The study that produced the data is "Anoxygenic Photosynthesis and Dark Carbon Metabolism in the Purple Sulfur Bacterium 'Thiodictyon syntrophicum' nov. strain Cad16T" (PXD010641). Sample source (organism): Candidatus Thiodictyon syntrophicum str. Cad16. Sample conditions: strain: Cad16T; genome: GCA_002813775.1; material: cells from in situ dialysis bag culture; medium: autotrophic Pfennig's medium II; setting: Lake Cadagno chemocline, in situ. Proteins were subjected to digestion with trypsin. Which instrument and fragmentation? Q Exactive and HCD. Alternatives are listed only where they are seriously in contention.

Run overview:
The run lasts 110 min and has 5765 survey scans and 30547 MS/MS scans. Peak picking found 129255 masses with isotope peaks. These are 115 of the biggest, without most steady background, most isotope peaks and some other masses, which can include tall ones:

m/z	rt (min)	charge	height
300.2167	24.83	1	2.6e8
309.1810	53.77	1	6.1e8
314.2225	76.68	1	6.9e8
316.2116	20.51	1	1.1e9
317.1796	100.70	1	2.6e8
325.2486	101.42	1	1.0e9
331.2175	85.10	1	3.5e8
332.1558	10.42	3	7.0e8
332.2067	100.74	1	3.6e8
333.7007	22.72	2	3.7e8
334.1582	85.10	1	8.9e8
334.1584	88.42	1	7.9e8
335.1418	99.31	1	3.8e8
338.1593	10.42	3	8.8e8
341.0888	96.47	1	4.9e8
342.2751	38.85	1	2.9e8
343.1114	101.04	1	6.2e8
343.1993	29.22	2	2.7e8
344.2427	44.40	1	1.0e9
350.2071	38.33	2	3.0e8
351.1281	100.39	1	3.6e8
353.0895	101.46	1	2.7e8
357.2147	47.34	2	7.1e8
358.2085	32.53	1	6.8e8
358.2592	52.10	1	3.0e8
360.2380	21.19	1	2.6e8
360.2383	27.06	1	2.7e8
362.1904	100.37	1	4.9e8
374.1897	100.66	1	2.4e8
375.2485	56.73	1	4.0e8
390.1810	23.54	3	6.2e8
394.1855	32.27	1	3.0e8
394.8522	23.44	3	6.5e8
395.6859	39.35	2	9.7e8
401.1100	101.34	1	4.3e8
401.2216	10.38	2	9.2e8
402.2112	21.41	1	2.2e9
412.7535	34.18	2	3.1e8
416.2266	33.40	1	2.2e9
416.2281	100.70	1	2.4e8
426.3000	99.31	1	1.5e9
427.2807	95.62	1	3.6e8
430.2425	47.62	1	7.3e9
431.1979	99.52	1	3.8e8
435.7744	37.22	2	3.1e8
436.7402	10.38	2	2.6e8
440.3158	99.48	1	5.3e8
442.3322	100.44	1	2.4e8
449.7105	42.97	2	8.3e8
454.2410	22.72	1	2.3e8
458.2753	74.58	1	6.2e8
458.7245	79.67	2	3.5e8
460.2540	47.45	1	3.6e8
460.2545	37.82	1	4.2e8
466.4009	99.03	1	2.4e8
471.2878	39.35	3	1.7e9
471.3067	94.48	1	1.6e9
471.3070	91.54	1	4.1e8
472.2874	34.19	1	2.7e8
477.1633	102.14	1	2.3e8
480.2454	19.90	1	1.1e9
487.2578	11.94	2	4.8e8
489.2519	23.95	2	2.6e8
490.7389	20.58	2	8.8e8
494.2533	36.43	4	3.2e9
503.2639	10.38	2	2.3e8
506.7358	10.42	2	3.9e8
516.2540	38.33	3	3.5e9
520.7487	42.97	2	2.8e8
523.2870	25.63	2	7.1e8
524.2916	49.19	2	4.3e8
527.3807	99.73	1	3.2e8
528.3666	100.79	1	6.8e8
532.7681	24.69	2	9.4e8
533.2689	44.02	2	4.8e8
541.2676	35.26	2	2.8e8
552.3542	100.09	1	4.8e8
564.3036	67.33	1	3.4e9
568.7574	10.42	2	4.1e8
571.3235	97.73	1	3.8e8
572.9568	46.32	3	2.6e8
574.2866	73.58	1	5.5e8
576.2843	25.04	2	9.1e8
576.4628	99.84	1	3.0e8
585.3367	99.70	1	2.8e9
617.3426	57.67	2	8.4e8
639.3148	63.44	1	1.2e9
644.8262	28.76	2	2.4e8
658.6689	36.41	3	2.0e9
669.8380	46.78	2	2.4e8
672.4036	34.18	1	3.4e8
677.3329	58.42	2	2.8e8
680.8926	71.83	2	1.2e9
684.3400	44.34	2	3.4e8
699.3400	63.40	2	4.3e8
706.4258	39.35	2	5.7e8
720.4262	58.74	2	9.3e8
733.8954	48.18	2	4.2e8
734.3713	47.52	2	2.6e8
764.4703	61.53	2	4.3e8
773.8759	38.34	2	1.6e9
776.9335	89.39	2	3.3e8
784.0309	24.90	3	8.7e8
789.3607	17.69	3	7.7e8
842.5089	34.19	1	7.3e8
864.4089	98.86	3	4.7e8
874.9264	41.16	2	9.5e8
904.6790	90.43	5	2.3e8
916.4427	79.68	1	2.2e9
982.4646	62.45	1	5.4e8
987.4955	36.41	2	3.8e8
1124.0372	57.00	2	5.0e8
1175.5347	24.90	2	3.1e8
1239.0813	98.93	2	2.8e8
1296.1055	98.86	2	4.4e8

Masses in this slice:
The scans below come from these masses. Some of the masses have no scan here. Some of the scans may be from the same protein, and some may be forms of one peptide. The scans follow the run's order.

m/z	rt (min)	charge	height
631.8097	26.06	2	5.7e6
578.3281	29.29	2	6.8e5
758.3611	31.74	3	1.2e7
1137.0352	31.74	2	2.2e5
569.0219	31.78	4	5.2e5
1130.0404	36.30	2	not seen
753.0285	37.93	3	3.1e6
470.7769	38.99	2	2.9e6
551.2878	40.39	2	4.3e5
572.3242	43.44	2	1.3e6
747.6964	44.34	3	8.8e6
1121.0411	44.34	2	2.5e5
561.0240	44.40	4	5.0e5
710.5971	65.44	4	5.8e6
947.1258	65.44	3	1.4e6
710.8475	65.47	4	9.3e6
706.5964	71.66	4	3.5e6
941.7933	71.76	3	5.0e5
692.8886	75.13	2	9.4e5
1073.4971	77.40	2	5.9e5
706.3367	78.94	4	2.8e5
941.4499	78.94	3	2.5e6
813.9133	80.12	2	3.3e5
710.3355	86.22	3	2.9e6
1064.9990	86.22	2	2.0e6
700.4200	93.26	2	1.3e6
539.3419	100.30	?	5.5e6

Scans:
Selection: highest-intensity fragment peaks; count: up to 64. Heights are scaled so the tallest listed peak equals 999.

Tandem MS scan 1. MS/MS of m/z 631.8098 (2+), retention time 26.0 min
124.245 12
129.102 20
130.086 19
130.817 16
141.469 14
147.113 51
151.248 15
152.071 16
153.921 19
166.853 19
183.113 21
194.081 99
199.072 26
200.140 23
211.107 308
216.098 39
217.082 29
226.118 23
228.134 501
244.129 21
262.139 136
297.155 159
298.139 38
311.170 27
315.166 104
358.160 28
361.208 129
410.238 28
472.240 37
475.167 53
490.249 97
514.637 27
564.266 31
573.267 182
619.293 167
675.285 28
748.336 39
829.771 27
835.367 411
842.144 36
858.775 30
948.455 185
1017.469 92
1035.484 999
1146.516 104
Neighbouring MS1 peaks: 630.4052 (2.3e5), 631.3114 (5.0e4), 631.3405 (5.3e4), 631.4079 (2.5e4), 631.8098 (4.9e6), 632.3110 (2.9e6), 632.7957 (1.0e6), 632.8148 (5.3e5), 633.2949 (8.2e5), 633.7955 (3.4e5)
ID: VQSLSEEEVDK
How sure: 99%
Source protein: Small ribosomal subunit protein uS13 (rpsM, A0A2K8UDY2, Candidatus Thiodictyon)
Assigned peaks:
- 147.113: y1
- 262.139: y2
- 361.208: y3
- 490.249: y4
- 619.293: y5
- 748.336: y6
- 835.367: y7
- 948.455: y8
- 1035.484: y9
- 228.134: b2
- 315.166: b3
- 129.102: y1-H2O
- 130.086: y1-NH3
- 244.129: y2-H2O
- 472.240: y4-H2O
- 1017.469: y9-H2O
- 1146.516: y10-NH3
- 573.267: y10-H2O++
- 211.107: b2-NH3
- 297.155: b3-H2O
- 298.139: b3-NH3
- 410.238: b4-H2O
- 200.140: a2
- 199.072: internal SE-H2O
- 216.098: internal QS
- 217.082: internal SE
- 358.160: internal EEV
- 475.167: internal SEEE

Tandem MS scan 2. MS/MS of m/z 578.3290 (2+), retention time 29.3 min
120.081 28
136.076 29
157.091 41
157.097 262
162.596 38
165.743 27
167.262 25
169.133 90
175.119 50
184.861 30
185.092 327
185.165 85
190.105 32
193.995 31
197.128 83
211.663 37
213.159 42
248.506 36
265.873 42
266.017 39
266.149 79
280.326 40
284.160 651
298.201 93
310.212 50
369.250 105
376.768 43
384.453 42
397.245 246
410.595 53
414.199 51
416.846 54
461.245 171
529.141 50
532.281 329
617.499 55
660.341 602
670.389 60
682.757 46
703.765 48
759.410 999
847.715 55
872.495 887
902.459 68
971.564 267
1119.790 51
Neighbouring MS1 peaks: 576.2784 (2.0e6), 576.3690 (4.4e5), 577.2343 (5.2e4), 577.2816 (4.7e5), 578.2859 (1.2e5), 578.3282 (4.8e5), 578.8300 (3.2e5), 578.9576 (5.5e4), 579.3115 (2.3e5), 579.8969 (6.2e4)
ID: SPVIVQASAGAR
How sure: 99%
Source protein: Fructose-1,6-bisphosphate aldolase (THSYN_04835, A0A2K8U429, Candidatus Thiodictyon)
Assigned peaks:
- 175.119: y1
- 461.245: y5
- 532.281: y6
- 660.341: y7
- 759.410: y8
- 872.495: y9
- 971.564: y10
- 185.092: b2
- 284.160: b3
- 397.245: b4
- 266.149: b3-H2O
- 157.097: a2
- 369.250: a4
- 169.133: internal PV-CO
- 185.165: internal VI-CO
- 197.128: internal PV
- 213.159: internal VI
- 310.212: internal PVI

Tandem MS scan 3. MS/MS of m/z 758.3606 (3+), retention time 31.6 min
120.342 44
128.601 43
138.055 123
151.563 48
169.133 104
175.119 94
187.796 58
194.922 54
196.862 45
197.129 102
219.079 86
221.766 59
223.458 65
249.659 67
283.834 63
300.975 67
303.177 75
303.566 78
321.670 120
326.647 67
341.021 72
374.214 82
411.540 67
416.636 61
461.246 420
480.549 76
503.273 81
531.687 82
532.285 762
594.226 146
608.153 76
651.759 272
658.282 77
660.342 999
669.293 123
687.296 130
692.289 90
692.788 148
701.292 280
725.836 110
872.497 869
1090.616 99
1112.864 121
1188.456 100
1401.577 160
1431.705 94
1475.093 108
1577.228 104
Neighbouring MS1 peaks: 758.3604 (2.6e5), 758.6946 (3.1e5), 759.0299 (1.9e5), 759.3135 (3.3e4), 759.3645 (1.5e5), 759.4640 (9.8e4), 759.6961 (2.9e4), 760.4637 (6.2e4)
Against scan 2, this peptide measures about 1117.42 Da heavier. Shared peaks include that scan's y1, y5, y6, y7 and y9. Moved by the same mass: that scan's b3 to 1401.577 (b13 here).
ID: AM[+15.9949]M[+15.9949]QAAHETDSPVIVQASAGAR
How sure: 90%
Source protein: Fructose-1,6-bisphosphate aldolase (THSYN_04835, A0A2K8U429, Candidatus Thiodictyon)
Assigned peaks:
- 175.119: y1
- 303.177: y3
- 374.214: y4
- 461.246: y5
- 532.285: y6
- 660.342: y7
- 872.497: y9
- 219.079: b2
- 651.759: b12++
- 1401.577: b13
- 701.292: b13++
- 321.670: y7-H2O++
- 594.226: b11-H2O++
- 692.289: b13-H2O++
- 169.133: internal PV-CO
- 197.129: internal PV
- 692.788: b13-H2O++ isotope

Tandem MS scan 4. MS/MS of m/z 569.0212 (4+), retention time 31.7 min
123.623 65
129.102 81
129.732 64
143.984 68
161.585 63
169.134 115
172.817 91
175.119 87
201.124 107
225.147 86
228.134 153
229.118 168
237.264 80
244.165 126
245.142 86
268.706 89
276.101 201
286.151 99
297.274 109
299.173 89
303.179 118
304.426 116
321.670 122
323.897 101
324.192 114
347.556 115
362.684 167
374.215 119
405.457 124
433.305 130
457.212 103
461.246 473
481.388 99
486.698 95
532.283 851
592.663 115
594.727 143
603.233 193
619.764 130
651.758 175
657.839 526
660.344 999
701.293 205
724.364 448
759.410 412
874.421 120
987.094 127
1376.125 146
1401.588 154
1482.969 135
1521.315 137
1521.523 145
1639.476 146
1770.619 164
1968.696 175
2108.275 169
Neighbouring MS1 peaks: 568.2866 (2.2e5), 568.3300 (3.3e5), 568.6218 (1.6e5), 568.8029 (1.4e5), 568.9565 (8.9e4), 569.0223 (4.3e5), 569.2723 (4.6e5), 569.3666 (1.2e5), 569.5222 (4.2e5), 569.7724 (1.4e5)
The same neutral mass as scan 3, in a different charge state and at about the same time. The peaks in common include scan 3's b13, b13++, y1, y3, y4, y5, y6 and y7.
ID: AM[+15.9949]M[+15.9949]QAAHETDSPVIVQASAGAR
How sure: 90%
Source protein: Fructose-1,6-bisphosphate aldolase (THSYN_04835, A0A2K8U429, Candidatus Thiodictyon)
Assigned peaks:
- 175.119: y1
- 303.179: y3
- 374.215: y4
- 461.246: y5
- 532.283: y6
- 660.344: y7
- 759.410: y8
- 603.233: b11++
- 651.758: b12++
- 1401.588: b13
- 701.293: b13++
- 286.151: y3-NH3
- 321.670: y7-H2O++
- 228.134: internal VQ
- 276.101: internal M[+15.9949]Q
- 299.173: internal VQA

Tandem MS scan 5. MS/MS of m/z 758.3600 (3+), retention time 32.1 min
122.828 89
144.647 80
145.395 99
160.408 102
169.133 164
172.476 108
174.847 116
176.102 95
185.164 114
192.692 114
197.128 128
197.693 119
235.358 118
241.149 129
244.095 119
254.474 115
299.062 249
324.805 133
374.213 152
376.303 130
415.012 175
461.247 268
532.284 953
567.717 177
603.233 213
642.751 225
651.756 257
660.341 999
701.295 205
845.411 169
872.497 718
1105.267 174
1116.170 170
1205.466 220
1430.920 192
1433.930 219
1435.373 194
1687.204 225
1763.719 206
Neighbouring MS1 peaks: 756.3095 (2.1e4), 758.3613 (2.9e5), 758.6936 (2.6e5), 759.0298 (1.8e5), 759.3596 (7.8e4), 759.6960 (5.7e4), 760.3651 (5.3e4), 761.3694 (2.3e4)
The same precursor as scan 3. Recurring here: that scan's b12++, b13++, y4, y5, y6, y7 and y9.
ID: AM[+15.9949]M[+15.9949]QAAHETDSPVIVQASAGAR
How sure: 90%
Source protein: Fructose-1,6-bisphosphate aldolase (THSYN_04835, A0A2K8U429, Candidatus Thiodictyon)
Assigned peaks:
- 374.213: y4
- 461.247: y5
- 532.284: y6
- 660.341: y7
- 872.497: y9
- 1205.466: b11
- 603.233: b11++
- 651.756: b12++
- 701.295: b13++
- 642.751: b12-H2O++
- 169.133: internal PV-CO
- 197.128: internal PV

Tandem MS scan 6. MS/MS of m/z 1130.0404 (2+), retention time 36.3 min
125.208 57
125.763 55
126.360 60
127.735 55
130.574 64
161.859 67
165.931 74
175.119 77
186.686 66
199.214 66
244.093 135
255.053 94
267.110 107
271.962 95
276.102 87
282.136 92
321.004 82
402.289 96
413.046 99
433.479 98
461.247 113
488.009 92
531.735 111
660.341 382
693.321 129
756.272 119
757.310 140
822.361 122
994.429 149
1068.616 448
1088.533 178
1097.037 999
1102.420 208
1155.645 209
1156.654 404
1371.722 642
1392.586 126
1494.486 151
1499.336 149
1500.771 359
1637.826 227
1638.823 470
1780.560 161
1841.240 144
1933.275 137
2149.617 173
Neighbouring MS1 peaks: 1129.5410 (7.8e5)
ID: AMM[+15.9949]QAAHETDSPVIVQASAGAR selected as M+2
How sure: 60%
Lower-ranked matches: AM[+15.9949]MQAAHETDSPVIVQASAGAR selected as M+2 [30%]
Source protein: Fructose-1,6-bisphosphate aldolase (THSYN_04835, A0A2K8U429, Candidatus Thiodictyon)
Assigned peaks under the best match:
- 175.119: y1
- 461.247: y5
- 660.341: y7
- 1068.616: y11
- 1155.645: y12
- 1371.722: y14
- 1500.771: y15
- 1637.826: y16
- 757.310: b7
- 1102.420: b10
- 822.361: b8-CH4SO
- 1097.037: parent-CH4SO++
- 1156.654: y12 isotope
- 1638.823: y16 isotope

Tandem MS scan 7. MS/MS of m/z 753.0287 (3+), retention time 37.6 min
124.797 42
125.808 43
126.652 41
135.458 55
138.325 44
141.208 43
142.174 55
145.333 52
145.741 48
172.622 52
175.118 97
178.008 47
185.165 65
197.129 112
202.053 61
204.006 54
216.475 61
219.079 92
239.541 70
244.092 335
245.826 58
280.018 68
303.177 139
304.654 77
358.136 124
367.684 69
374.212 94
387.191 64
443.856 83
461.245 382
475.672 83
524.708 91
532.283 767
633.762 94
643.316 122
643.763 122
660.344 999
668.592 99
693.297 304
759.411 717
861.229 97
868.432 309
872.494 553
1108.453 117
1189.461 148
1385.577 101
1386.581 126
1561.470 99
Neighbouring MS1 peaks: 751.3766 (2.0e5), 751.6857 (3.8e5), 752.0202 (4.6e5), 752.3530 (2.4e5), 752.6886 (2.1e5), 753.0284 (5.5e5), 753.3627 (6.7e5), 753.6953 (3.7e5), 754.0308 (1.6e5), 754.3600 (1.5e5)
Relative to scan 4, this peptide measures about 15.99 Da lighter. The peaks in common include scan 4's y1, y3, y4, y5, y6, y7 and y8. Shifted by that mass, divided by the ion's charge: scan 4's b12++ to 643.763, b13 to 1385.577, b13++ to 693.297.
ID: AM[+15.9949]MQAAHETDSPVIVQASAGAR
How sure: 95%
Source protein: Fructose-1,6-bisphosphate aldolase (THSYN_04835, A0A2K8U429, Candidatus Thiodictyon)
Assigned peaks:
- 175.118: y1
- 303.177: y3
- 374.212: y4
- 461.245: y5
- 532.283: y6
- 660.344: y7
- 759.411: y8
- 872.494: y9
- 219.079: b2
- 1189.461: b11
- 643.763: b12++
- 1385.577: b13
- 693.297: b13++
- 643.316: y7-NH3
- 197.129: internal PV
- 1386.581: b13 isotope

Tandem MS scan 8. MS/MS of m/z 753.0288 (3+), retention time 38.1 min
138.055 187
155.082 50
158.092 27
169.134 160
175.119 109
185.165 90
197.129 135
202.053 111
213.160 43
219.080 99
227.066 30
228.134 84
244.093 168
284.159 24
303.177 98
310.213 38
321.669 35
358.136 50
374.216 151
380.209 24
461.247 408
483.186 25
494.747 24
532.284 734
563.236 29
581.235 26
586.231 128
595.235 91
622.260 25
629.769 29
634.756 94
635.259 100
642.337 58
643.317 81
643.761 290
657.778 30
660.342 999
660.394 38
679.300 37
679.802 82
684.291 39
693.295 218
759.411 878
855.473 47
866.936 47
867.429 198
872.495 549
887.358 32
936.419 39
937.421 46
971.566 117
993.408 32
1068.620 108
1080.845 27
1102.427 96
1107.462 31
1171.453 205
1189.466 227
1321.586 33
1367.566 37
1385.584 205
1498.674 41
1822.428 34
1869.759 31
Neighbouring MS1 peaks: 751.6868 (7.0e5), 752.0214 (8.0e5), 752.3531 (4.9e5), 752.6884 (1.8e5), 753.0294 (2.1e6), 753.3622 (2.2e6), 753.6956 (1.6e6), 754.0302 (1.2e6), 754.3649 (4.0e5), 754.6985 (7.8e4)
The same precursor as scan 7. The peaks in common include scan 7's y1, y3, y4, y5, y6, y7, y8 and y9.
ID: AM[+15.9949]MQAAHETDSPVIVQASAGAR
How sure: 98%
Source protein: Fructose-1,6-bisphosphate aldolase (THSYN_04835, A0A2K8U429, Candidatus Thiodictyon)
Assigned peaks:
- 175.119: y1
- 303.177: y3
- 374.216: y4
- 461.247: y5
- 532.284: y6
- 660.342: y7
- 759.411: y8
- 380.209: y8++
- 872.495: y9
- 971.566: y10
- 1068.620: y11
- 219.080: b2
- 1102.427: b10
- 1189.466: b11
- 595.235: b11++
- 643.761: b12++
- 1385.584: b13
- 693.295: b13++
- 1498.674: b14
- 158.092: y1-NH3
- 642.337: y7-H2O
- 643.317: y7-NH3
- 321.669: y7-H2O++
- 855.473: y9-NH3
- 155.082: b2-CH4SO
- 1171.453: b11-H2O
- 586.231: b11-H2O++
- 634.756: b12-H2O++
- 1321.586: b13-CH4SO
- 1367.566: b13-H2O
- 684.291: b13-H2O++
- 169.134: internal PV-CO
- 185.165: internal VI-CO
- 197.129: internal PV
- 213.160: internal VI
- 228.134: internal VQ
- 284.159: internal SPV
- 310.213: internal PVI
- 483.186: internal HETD
- 635.259: b12-H2O++ isotope

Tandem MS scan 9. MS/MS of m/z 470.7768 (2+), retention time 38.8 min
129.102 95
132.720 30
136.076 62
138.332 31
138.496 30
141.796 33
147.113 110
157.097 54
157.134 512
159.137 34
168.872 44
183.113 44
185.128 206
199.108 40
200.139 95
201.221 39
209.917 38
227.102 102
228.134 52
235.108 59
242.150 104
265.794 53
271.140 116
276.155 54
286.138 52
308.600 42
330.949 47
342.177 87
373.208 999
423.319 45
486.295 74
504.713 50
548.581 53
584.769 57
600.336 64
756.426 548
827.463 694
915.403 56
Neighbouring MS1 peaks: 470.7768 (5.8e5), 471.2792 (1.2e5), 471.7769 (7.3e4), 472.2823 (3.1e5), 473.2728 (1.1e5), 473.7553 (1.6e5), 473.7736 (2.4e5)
ID: IAGVNIPEK
How sure: 99%
Source protein: Small ribosomal subunit protein uS13 (rpsM, A0A2K8UDY2, Candidatus Thiodictyon)
Assigned peaks:
- 147.113: y1
- 276.155: y2
- 373.208: y3
- 486.295: y4
- 600.336: y5
- 756.426: y7
- 827.463: y8
- 185.128: b2
- 242.150: b3
- 129.102: y1-H2O
- 157.134: a2
- 157.097: internal GV
- 199.108: internal PE-CO
- 200.139: internal NI-CO
- 227.102: internal PE
- 228.134: internal NI
- 271.140: internal GVN
- 342.177: internal AGVN

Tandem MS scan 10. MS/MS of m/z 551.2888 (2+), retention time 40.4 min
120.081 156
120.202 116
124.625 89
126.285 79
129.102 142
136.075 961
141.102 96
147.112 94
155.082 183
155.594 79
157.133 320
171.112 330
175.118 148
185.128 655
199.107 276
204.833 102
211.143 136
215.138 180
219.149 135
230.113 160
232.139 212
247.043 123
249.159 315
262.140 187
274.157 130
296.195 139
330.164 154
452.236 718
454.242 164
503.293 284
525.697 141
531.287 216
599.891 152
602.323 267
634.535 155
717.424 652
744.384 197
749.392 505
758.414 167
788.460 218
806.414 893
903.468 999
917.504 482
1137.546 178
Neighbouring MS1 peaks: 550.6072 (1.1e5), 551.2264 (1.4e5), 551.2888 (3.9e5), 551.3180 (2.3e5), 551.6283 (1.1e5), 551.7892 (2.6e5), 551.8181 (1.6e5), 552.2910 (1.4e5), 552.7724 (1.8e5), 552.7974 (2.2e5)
ID: PTPGFAIENR
How sure: 99%
Source protein: Phenylacetate-coenzyme A ligase (THSYN_10245, A0A2K8U6X8, Candidatus Thiodictyon)
Assigned peaks:
- 175.118: y1
- 531.287: y4
- 602.323: y5
- 749.392: y6
- 806.414: y7
- 903.468: y8
- 452.236: y8++
- 199.107: b2
- 171.112: a2
- 120.081: F immonium

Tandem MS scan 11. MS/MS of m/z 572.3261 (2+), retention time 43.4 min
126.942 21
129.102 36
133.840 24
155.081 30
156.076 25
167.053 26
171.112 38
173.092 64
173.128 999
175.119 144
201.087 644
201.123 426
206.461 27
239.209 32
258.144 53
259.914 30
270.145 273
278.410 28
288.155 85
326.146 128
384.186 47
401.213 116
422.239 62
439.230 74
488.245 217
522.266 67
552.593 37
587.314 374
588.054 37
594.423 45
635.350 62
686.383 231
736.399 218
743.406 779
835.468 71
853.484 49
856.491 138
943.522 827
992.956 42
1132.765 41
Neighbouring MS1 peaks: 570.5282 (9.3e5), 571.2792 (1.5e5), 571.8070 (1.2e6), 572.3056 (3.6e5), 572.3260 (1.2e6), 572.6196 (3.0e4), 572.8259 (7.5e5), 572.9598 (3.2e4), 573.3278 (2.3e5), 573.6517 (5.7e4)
ID: TVSIGVVSPER
How sure: 90%
Source protein: NADH-quinone oxidoreductase subunit D (nuoD, A0A2K8UE51, Candidatus Thiodictyon)
Assigned peaks:
- 175.119: y1
- 401.213: y3
- 488.245: y4
- 587.314: y5
- 686.383: y6
- 743.406: y7
- 856.491: y8
- 943.522: y9
- 201.123: b2
- 288.155: b3
- 384.186: y3-NH3
- 270.145: b3-H2O
- 173.128: a2
- 171.112: internal IG
- 258.144: internal SIG

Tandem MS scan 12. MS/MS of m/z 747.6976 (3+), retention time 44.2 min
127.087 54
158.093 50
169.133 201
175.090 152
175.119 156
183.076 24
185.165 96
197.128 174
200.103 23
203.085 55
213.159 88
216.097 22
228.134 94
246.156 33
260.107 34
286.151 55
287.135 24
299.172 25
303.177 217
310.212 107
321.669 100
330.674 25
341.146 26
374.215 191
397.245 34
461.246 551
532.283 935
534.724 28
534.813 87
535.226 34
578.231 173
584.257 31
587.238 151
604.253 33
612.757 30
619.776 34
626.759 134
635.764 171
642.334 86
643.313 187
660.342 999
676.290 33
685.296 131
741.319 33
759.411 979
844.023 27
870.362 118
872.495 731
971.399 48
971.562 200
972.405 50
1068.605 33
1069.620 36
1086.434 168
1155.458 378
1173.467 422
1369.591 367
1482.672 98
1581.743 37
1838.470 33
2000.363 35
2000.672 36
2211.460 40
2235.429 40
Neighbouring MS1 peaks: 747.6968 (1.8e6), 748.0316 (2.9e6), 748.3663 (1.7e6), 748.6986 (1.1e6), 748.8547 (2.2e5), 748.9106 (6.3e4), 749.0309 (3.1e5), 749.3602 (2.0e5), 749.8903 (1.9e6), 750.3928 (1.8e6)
Relative to scan 7, this peptide measures about 15.99 Da lighter. Shared peaks include scan 7's y1, y3, y4, y5, y6, y7, y8 and y9. Moved by the same mass, divided by the ion's charge: that scan's b2 to 203.085, b11 to 1173.467, b12++ to 635.764, b13 to 1369.591, b13++ to 685.296.
ID: AMMQAAHETDSPVIVQASAGAR
How sure: 99%
Source protein: Fructose-1,6-bisphosphate aldolase (THSYN_04835, A0A2K8U429, Candidatus Thiodictyon)
Assigned peaks:
- 175.119: y1
- 246.156: y2
- 303.177: y3
- 374.215: y4
- 461.246: y5
- 532.283: y6
- 660.342: y7
- 330.674: y7++
- 759.411: y8
- 872.495: y9
- 971.562: y10
- 534.813: y11++
- 203.085: b2
- 604.253: b6
- 741.319: b7
- 870.362: b8
- 971.399: b9
- 1086.434: b10
- 1173.467: b11
- 587.238: b11++
- 635.764: b12++
- 1369.591: b13
- 685.296: b13++
- 1482.672: b14
- 1581.743: b15
- 158.093: y1-NH3
- 286.151: y3-NH3
- 642.334: y7-H2O
- 643.313: y7-NH3
- 321.669: y7-H2O++
- 1155.458: b11-H2O
- 578.231: b11-H2O++
- 626.759: b12-H2O++
- 676.290: b13-H2O++
- 175.090: a2
- 169.133: internal PV-CO
- 185.165: internal VI-CO
- 197.128: internal PV
- 200.103: internal QA
- 213.159: internal VI
- 216.097: internal SAG
- 228.134: internal VQ
- 260.107: internal MQ
- 287.135: internal QAS
- 299.172: internal VQA
- 310.212: internal PVI
- 397.245: internal SPVI
- 972.405: b9 isotope

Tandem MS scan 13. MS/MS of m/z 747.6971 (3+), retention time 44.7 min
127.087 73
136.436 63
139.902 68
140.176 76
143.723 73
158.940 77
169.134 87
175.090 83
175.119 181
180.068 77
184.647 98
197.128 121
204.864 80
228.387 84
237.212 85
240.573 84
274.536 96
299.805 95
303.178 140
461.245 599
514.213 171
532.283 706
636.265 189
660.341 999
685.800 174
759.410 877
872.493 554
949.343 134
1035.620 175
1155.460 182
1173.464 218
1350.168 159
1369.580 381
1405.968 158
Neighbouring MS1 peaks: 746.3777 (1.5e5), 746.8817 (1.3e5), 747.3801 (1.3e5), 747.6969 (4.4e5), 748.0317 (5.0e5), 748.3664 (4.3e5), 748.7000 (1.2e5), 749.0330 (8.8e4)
Same precursor as scan 12. The peaks in common include that scan's b13, y1, y3, y5, y6, y7, y8 and y9.
ID: AMMQAAHETDSPVIVQASAGAR
How sure: 90%
Source protein: Fructose-1,6-bisphosphate aldolase (THSYN_04835, A0A2K8U429, Candidatus Thiodictyon)
Assigned peaks:
- 175.119: y1
- 303.178: y3
- 461.245: y5
- 532.283: y6
- 660.341: y7
- 759.410: y8
- 872.493: y9
- 1173.464: b11
- 1369.580: b13
- 1155.460: b11-H2O
- 175.090: a2
- 169.134: internal PV-CO
- 197.128: internal PV

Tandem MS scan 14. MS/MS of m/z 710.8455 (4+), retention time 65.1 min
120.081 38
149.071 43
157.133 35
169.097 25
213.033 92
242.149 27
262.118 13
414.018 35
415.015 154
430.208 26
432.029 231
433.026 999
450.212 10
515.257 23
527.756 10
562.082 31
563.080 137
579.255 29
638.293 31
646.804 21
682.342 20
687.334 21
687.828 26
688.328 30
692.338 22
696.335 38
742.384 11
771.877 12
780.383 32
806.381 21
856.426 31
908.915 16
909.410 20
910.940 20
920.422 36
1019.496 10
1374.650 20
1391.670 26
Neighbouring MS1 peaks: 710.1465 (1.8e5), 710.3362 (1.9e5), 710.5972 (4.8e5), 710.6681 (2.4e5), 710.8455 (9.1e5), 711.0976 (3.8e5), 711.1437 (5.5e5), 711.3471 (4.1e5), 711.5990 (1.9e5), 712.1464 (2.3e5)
ID: QLLDHAAEHGYGVPAFNVNNLEQM[+15.9949]R selected as M+1
How sure: 90%
Source protein: Fructose-1,6-bisphosphate aldolase (THSYN_04835, A0A2K8U429, Candidatus Thiodictyon)
Assigned peaks:
- 450.212: y3
- 579.255: y4
- 692.338: y5
- 806.381: y6
- 920.422: y7
- 1019.496: y8
- 242.149: b2
- 646.804: b12++
- 1391.670: b13
- 696.335: b13++
- 780.383: b15++
- 910.940: b17++
- 515.257: y4-CH4SO
- 742.384: y6-CH4SO
- 856.426: y7-CH4SO
- 527.756: b10-H2O++
- 638.293: b12-NH3++
- 1374.650: b13-NH3
- 687.334: b13-H2O++
- 687.828: b13-NH3++
- 120.081: F immonium
- 688.328: b13-NH3++ isotope

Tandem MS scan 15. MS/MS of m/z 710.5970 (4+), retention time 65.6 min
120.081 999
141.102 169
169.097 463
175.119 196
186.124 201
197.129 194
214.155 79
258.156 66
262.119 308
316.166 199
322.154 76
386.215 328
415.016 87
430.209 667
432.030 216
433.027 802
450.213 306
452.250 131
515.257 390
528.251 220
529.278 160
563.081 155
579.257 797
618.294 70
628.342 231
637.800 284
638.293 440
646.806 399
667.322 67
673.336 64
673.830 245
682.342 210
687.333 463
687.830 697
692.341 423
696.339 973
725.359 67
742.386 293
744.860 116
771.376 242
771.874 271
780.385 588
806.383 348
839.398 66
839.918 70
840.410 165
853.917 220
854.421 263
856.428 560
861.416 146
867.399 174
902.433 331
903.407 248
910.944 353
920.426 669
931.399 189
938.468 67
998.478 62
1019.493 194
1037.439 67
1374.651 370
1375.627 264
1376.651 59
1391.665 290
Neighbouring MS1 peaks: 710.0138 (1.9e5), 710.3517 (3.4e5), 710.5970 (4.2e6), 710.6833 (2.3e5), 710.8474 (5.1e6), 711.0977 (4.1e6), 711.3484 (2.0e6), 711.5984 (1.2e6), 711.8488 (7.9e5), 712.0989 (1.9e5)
ID: QLLDHAAEHGYGVPAFNVNNLEQM[+15.9949]R
How sure: 99%
Source protein: Fructose-1,6-bisphosphate aldolase (THSYN_04835, A0A2K8U429, Candidatus Thiodictyon)
Assigned peaks:
- 175.119: y1
- 322.154: y2
- 450.213: y3
- 579.257: y4
- 692.341: y5
- 806.383: y6
- 920.426: y7
- 1019.493: y8
- 618.294: b11++
- 646.806: b12++
- 1391.665: b13
- 696.339: b13++
- 744.860: b14++
- 780.385: b15++
- 853.917: b16++
- 910.944: b17++
- 258.156: y2-CH4SO
- 386.215: y3-CH4SO
- 515.257: y4-CH4SO
- 628.342: y5-CH4SO
- 742.386: y6-CH4SO
- 856.428: y7-CH4SO
- 903.407: y7-NH3
- 667.322: y11-H2O++
- 452.250: b4-H2O
- 861.416: b8-NH3
- 998.478: b9-NH3
- 528.251: b10-NH3++
- 637.800: b12-H2O++
- 638.293: b12-NH3++
- 1374.651: b13-NH3
- 687.333: b13-H2O++
- 687.830: b13-NH3++
- 771.376: b15-H2O++
- 771.874: b15-NH3++
- 902.433: b17-NH3++
- 214.155: a2
- 141.102: internal PA-CO
- 169.097: internal PA
- 197.129: internal VP
- 262.119: internal FN
- 316.166: internal PAF
- 430.209: internal PAFN
- 529.278: internal PAFNV
- 120.081: F immonium
- 854.421: b16++ isotope

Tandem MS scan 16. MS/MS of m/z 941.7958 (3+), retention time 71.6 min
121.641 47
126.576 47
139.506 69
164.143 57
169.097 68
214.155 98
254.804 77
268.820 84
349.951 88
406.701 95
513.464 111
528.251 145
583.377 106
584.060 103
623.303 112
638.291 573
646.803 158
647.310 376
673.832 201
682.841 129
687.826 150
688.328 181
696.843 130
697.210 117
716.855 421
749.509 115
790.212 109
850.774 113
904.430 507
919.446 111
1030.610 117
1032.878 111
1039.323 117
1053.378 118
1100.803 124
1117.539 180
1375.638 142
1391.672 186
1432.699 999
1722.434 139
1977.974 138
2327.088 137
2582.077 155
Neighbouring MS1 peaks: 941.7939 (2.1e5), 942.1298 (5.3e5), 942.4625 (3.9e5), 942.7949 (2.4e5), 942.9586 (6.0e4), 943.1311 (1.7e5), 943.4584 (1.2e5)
Against scan 15, the neutral mass is about 15.99 Da lighter. Recurring here: scan 15's b12++ and b13. Moved by the same mass: that scan's y7 to 904.430.
ID: QLLDHAAEHGYGVPAFNVNNLEQMR
How sure: 60%
Source protein: Fructose-1,6-bisphosphate aldolase (THSYN_04835, A0A2K8U429, Candidatus Thiodictyon), if the peptide is right
Assigned peaks:
- 904.430: y7
- 1117.539: y9
- 1432.699: y12
- 716.855: y12++
- 646.803: b12++
- 1391.672: b13
- 528.251: b10-NH3++
- 638.291: b12-NH3++
- 687.826: b13-NH3++
- 214.155: a2
- 169.097: internal PA
- 688.328: b13-NH3++ isotope

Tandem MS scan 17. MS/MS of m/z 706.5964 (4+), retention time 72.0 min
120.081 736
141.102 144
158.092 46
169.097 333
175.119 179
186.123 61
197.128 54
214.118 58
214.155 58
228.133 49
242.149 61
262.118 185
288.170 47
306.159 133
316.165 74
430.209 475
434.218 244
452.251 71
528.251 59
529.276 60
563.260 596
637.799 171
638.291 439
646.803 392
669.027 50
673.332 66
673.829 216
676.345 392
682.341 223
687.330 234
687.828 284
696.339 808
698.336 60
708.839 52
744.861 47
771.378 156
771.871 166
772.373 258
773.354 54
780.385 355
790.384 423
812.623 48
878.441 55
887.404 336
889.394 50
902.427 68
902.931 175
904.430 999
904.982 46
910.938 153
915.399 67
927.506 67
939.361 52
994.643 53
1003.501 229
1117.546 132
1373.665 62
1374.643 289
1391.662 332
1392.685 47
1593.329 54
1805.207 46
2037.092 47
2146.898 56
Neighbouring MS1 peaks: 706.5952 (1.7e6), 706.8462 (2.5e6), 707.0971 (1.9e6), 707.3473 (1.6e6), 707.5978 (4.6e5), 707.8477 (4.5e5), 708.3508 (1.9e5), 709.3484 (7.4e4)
Against scan 15, the neutral mass is about 16.00 Da lighter. Shared peaks include scan 15's b12++, b13, b13++, b14++, b15++, b17++ and y1. Moved by the same mass: scan 15's y2 to 306.159, y3 to 434.218, y4 to 563.260, y5 to 676.345, y6 to 790.384.
ID: QLLDHAAEHGYGVPAFNVNNLEQMR
How sure: 99%
Source protein: Fructose-1,6-bisphosphate aldolase (THSYN_04835, A0A2K8U429, Candidatus Thiodictyon)
Assigned peaks:
- 175.119: y1
- 306.159: y2
- 434.218: y3
- 563.260: y4
- 676.345: y5
- 790.384: y6
- 904.430: y7
- 1003.501: y8
- 1117.546: y9
- 242.149: b2
- 878.441: b8
- 646.803: b12++
- 1391.662: b13
- 696.339: b13++
- 744.861: b14++
- 780.385: b15++
- 910.938: b17++
- 158.092: y1-NH3
- 772.373: y6-H2O
- 773.354: y6-NH3
- 887.404: y7-NH3
- 452.251: b4-H2O
- 528.251: b10-NH3++
- 637.799: b12-H2O++
- 638.291: b12-NH3++
- 1373.665: b13-H2O
- 1374.643: b13-NH3
- 687.330: b13-H2O++
- 687.828: b13-NH3++
- 771.378: b15-H2O++
- 771.871: b15-NH3++
- 902.427: b17-NH3++
- 214.155: a2
- 141.102: internal PA-CO
- 169.097: internal PA
- 186.123: internal NV-CO
- 197.128: internal VP
- 214.118: internal NV
- 228.133: internal NL
- 262.118: internal FN
- 316.165: internal PAF
- 430.209: internal PAFN
- 529.276: internal PAFNV
- 120.081: F immonium

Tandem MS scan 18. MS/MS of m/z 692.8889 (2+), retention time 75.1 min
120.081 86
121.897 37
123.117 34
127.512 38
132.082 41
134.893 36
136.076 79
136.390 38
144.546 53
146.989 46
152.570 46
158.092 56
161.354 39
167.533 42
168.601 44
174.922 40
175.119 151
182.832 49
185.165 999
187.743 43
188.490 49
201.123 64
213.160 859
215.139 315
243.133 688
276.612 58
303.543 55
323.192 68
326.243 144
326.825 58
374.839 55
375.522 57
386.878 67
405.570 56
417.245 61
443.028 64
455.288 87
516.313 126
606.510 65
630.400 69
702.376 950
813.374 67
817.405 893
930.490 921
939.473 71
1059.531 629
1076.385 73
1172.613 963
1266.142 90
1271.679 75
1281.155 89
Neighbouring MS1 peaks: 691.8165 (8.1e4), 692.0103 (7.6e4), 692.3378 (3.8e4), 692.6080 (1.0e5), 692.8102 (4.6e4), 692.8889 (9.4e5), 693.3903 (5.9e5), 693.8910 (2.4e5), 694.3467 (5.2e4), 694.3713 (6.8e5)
ID: LVLELDGEVIER
How sure: 99%
Source protein: NADH-quinone oxidoreductase subunit D (nuoD, A0A2K8UE51, Candidatus Thiodictyon)
Assigned peaks:
- 175.119: y1
- 417.245: y3
- 516.313: y4
- 702.376: y6
- 817.405: y7
- 930.490: y8
- 1059.531: y9
- 1172.613: y10
- 1271.679: y11
- 213.160: b2
- 326.243: b3
- 455.288: b4
- 158.092: y1-NH3
- 185.165: a2
- 215.139: internal LE-CO
- 243.133: internal LE

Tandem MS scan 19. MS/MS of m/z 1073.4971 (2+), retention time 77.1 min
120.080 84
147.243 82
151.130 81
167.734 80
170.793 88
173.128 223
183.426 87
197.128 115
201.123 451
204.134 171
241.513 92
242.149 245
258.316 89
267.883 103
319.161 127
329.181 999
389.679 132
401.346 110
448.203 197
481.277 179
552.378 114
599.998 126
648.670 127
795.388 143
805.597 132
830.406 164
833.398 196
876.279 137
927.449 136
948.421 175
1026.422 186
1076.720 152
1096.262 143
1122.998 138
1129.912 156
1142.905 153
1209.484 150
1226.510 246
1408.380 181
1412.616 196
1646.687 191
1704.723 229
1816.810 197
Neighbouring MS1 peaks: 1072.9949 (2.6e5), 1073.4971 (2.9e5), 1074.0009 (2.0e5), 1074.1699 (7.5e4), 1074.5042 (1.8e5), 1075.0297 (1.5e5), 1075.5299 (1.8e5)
ID: SIQLGFSSVM[+15.9949]MDGSLQEDGK selected as M+1
How sure: 50%
Lower-ranked matches: SIQLGFSSVMM[+15.9949]DGSLQEDGK selected as M+1 [50%]
Source protein: Fructose-1,6-bisphosphate aldolase (THSYN_04835, A0A2K8U429, Candidatus Thiodictyon)
Assigned peaks under the best match:
- 204.134: y2
- 319.161: y3
- 448.203: y4
- 833.398: y8
- 948.421: y9
- 1226.510: y11
- 1412.616: y13
- 1646.687: y15
- 1816.810: y17
- 201.123: b2
- 329.181: b3
- 1209.484: y11-NH3
- 481.277: b5-H2O
- 173.128: a2
- 242.149: internal IQ
- 120.080: F immonium

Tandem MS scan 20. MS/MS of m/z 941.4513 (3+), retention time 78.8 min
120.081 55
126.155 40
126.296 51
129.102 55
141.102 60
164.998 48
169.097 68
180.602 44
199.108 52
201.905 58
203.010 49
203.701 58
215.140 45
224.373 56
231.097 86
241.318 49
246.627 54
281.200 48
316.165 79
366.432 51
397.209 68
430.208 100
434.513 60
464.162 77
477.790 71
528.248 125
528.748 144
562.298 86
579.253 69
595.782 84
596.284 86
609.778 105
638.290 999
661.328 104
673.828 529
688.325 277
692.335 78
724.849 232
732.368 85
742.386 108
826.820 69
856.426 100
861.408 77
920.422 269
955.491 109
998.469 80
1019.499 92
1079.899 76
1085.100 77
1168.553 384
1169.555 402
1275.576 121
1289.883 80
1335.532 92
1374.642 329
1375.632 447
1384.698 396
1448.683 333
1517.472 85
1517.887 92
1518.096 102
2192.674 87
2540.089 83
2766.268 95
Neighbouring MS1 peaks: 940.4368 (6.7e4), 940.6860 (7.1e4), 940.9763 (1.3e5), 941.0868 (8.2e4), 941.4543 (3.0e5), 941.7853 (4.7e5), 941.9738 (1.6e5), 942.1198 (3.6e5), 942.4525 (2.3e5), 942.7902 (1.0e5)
Compared with scan 15, this peptide measures about 17.03 Da lighter. The peaks in common include scan 15's y4, y5, y7 and y8. Shifted by that mass, divided by the ion's charge: scan 15's b11++ to 609.778, b12++ to 638.290, b13 to 1374.642.
ID: [-17.0265]-QLLDHAAEHGYGVPAFNVNNLEQM[+15.9949]R
How sure: 99%
Source protein: Fructose-1,6-bisphosphate aldolase (THSYN_04835, A0A2K8U429, Candidatus Thiodictyon)
Assigned peaks:
- 579.253: y4
- 692.335: y5
- 920.422: y7
- 1019.499: y8
- 1448.683: y12
- 724.849: y12++
- 661.328: b6
- 732.368: b7
- 861.408: b8
- 998.469: b9
- 528.248: b10++
- 609.778: b11++
- 1275.576: b12
- 638.290: b12++
- 1374.642: b13
- 742.386: y6-CH4SO
- 856.426: y7-CH4SO
- 955.491: y8-CH4SO
- 1384.698: y12-CH4SO
- 316.165: internal PAF
- 430.208: internal PAFN
- 120.081: F immonium
- 528.748: b10++ isotope

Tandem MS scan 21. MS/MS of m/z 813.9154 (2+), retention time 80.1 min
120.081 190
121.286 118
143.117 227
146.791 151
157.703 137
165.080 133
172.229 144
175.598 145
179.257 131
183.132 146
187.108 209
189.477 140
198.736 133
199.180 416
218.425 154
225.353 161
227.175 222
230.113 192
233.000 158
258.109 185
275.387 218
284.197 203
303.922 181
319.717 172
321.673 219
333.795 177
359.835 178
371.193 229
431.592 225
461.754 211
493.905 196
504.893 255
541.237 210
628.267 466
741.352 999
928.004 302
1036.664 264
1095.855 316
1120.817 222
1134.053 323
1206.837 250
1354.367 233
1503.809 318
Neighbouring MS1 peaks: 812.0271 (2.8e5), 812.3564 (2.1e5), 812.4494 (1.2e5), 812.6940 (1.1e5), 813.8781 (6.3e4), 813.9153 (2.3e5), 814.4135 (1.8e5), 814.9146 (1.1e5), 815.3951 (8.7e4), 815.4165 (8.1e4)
ID: LLGIDM[+15.9949]NLLSGEAGHA
How sure: 90%
Source protein: UPF0301 protein THSYN_10095 (THSYN_10095, A0A2K8U777, Candidatus Thiodictyon)
Assigned peaks:
- 541.237: y6
- 628.267: y7
- 741.352: y8
- 227.175: b2
- 284.197: b3
- 199.180: a2
- 258.109: internal GEA

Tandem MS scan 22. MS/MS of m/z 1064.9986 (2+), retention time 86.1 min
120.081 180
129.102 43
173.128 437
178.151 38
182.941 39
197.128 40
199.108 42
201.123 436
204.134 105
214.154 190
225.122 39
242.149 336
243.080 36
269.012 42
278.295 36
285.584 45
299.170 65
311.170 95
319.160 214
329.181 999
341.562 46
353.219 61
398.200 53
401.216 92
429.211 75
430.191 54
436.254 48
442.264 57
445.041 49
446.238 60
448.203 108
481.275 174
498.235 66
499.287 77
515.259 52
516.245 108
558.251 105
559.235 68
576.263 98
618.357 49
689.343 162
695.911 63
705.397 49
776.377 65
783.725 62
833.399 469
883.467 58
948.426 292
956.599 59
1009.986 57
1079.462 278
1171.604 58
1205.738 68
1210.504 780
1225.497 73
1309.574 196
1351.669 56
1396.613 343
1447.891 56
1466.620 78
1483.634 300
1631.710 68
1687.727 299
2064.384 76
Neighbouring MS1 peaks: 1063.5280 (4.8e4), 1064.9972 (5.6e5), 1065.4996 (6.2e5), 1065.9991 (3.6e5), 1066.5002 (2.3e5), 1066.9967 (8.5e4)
ID: SIQLGFSSVMMDGSLQEDGK
How sure: 99%
Source protein: Fructose-1,6-bisphosphate aldolase (THSYN_04835, A0A2K8U429, Candidatus Thiodictyon)
Assigned peaks:
- 204.134: y2
- 319.160: y3
- 448.203: y4
- 576.263: y5
- 689.343: y6
- 776.377: y7
- 833.399: y8
- 948.426: y9
- 1079.462: y10
- 1210.504: y11
- 1309.574: y12
- 1396.613: y13
- 1483.634: y14
- 1687.727: y16
- 201.123: b2
- 329.181: b3
- 442.264: b4
- 499.287: b5
- 129.102: y1-H2O
- 430.191: y4-H2O
- 558.251: y5-H2O
- 559.235: y5-NH3
- 1466.620: y14-NH3
- 311.170: b3-H2O
- 481.275: b5-H2O
- 173.128: a2
- 214.154: internal IQ-CO
- 242.149: internal IQ
- 299.170: internal QLG
- 446.238: internal QLGF
- 120.081: F immonium

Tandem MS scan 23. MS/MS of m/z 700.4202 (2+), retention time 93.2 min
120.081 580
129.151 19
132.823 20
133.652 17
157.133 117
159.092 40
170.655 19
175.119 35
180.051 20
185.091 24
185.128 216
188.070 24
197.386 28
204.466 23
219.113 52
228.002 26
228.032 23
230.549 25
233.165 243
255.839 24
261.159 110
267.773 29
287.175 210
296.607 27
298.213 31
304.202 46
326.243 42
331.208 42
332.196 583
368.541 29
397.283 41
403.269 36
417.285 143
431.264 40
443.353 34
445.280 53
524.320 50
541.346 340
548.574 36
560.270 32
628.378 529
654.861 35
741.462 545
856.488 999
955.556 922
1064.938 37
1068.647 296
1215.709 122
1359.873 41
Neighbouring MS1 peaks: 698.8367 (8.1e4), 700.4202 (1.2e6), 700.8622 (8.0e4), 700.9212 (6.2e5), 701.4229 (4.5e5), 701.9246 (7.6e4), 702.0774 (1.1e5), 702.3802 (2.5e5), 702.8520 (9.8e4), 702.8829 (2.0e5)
ID: LAFLVDLSPIGVR
How sure: 99%
Source protein: Magnesium chelatase ATPase subunit D (bchD, A0A2K8UJN1, Candidatus Thiodictyon)
Assigned peaks:
- 175.119: y1
- 331.208: y3
- 541.346: y5
- 628.378: y6
- 741.462: y7
- 856.488: y8
- 955.556: y9
- 1068.647: y10
- 1215.709: y11
- 185.128: b2
- 332.196: b3
- 445.280: b4
- 524.320: y5-NH3
- 157.133: a2
- 304.202: a3
- 417.285: a4
- 185.091: internal SP
- 219.113: internal AF
- 233.165: internal FL-CO
- 261.159: internal FL
- 431.264: internal AFLV
- 120.081: F immonium

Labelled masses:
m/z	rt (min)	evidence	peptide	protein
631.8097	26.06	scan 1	VQSLSEEEVDK	rpsM
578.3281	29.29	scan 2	SPVIVQASAGAR	Fructose-1,6-bisphosphate aldolase (A0A2K8U429)
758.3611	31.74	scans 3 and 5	AM[+15.9949]M[+15.9949]QAAHETDSPVIVQASAGAR	Fructose-1,6-bisphosphate aldolase (A0A2K8U429)
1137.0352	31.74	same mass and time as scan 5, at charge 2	AM[+15.9949]M[+15.9949]QAAHETDSPVIVQASAGAR	Fructose-1,6-bisphosphate aldolase (A0A2K8U429)
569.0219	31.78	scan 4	AM[+15.9949]M[+15.9949]QAAHETDSPVIVQASAGAR	Fructose-1,6-bisphosphate aldolase (A0A2K8U429)
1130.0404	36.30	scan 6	AMM[+15.9949]QAAHETDSPVIVQASAGAR selected as M+2 (site uncertain)	Fructose-1,6-bisphosphate aldolase (A0A2K8U429)
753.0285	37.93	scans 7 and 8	AM[+15.9949]MQAAHETDSPVIVQASAGAR	Fructose-1,6-bisphosphate aldolase (A0A2K8U429)
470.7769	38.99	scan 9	IAGVNIPEK	rpsM
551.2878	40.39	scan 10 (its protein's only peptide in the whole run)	PTPGFAIENR	Phenylacetate-coenzyme A ligase (A0A2K8U6X8) (rests on one peptide)
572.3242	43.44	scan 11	TVSIGVVSPER	nuoD
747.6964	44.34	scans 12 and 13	AMMQAAHETDSPVIVQASAGAR	Fructose-1,6-bisphosphate aldolase (A0A2K8U429)
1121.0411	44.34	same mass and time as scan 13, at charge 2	AMMQAAHETDSPVIVQASAGAR	Fructose-1,6-bisphosphate aldolase (A0A2K8U429)
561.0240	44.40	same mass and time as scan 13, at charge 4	AMMQAAHETDSPVIVQASAGAR	Fructose-1,6-bisphosphate aldolase (A0A2K8U429)
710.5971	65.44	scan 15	QLLDHAAEHGYGVPAFNVNNLEQM[+15.9949]R	Fructose-1,6-bisphosphate aldolase (A0A2K8U429)
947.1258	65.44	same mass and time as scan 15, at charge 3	QLLDHAAEHGYGVPAFNVNNLEQM[+15.9949]R	Fructose-1,6-bisphosphate aldolase (A0A2K8U429)
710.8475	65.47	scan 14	QLLDHAAEHGYGVPAFNVNNLEQM[+15.9949]R selected as M+1	Fructose-1,6-bisphosphate aldolase (A0A2K8U429)
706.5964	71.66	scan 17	QLLDHAAEHGYGVPAFNVNNLEQMR	Fructose-1,6-bisphosphate aldolase (A0A2K8U429)
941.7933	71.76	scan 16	QLLDHAAEHGYGVPAFNVNNLEQMR (uncertain)	Fructose-1,6-bisphosphate aldolase (A0A2K8U429), if the peptide is right
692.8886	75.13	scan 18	LVLELDGEVIER	nuoD
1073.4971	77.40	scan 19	SIQLGFSSVM[+15.9949]MDGSLQEDGK selected as M+1 (site uncertain)	Fructose-1,6-bisphosphate aldolase (A0A2K8U429)
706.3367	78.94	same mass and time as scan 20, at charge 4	[-17.0265]-QLLDHAAEHGYGVPAFNVNNLEQM[+15.9949]R	Fructose-1,6-bisphosphate aldolase (A0A2K8U429)
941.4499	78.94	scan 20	[-17.0265]-QLLDHAAEHGYGVPAFNVNNLEQM[+15.9949]R	Fructose-1,6-bisphosphate aldolase (A0A2K8U429)
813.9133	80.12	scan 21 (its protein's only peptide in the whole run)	LLGIDM[+15.9949]NLLSGEAGHA	UPF0301 protein THSYN_10095 (A0A2K8U777) (rests on one peptide)
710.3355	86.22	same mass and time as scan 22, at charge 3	SIQLGFSSVMMDGSLQEDGK	Fructose-1,6-bisphosphate aldolase (A0A2K8U429)
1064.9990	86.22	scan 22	SIQLGFSSVMMDGSLQEDGK	Fructose-1,6-bisphosphate aldolase (A0A2K8U429)
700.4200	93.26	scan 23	LAFLVDLSPIGVR	bchD
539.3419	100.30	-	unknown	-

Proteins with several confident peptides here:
- Scans 1 and 9: 2 peptides of Small ribosomal subunit protein uS13 (rpsM, A0A2K8UDY2, Candidatus Thiodictyon). These scans cover residues 4-12 and 45-55 of its 118 residues.
- Scans 2, 3, 4, 5, 6, 7, 8, 12, 13, 14, 15, 17, 19, 20 and 22: 4 peptides of Fructose-1,6-bisphosphate aldolase (THSYN_04835, A0A2K8U429, Candidatus Thiodictyon). These scans cover residues 8-54 and 94-113 of its 354 residues. Scan 16 may belong here too.
- Scans 11 and 18: 2 peptides of NADH-quinone oxidoreductase subunit D (nuoD, A0A2K8UE51, Candidatus Thiodictyon). These scans cover residues 24-35 and 226-236 of its 419 residues.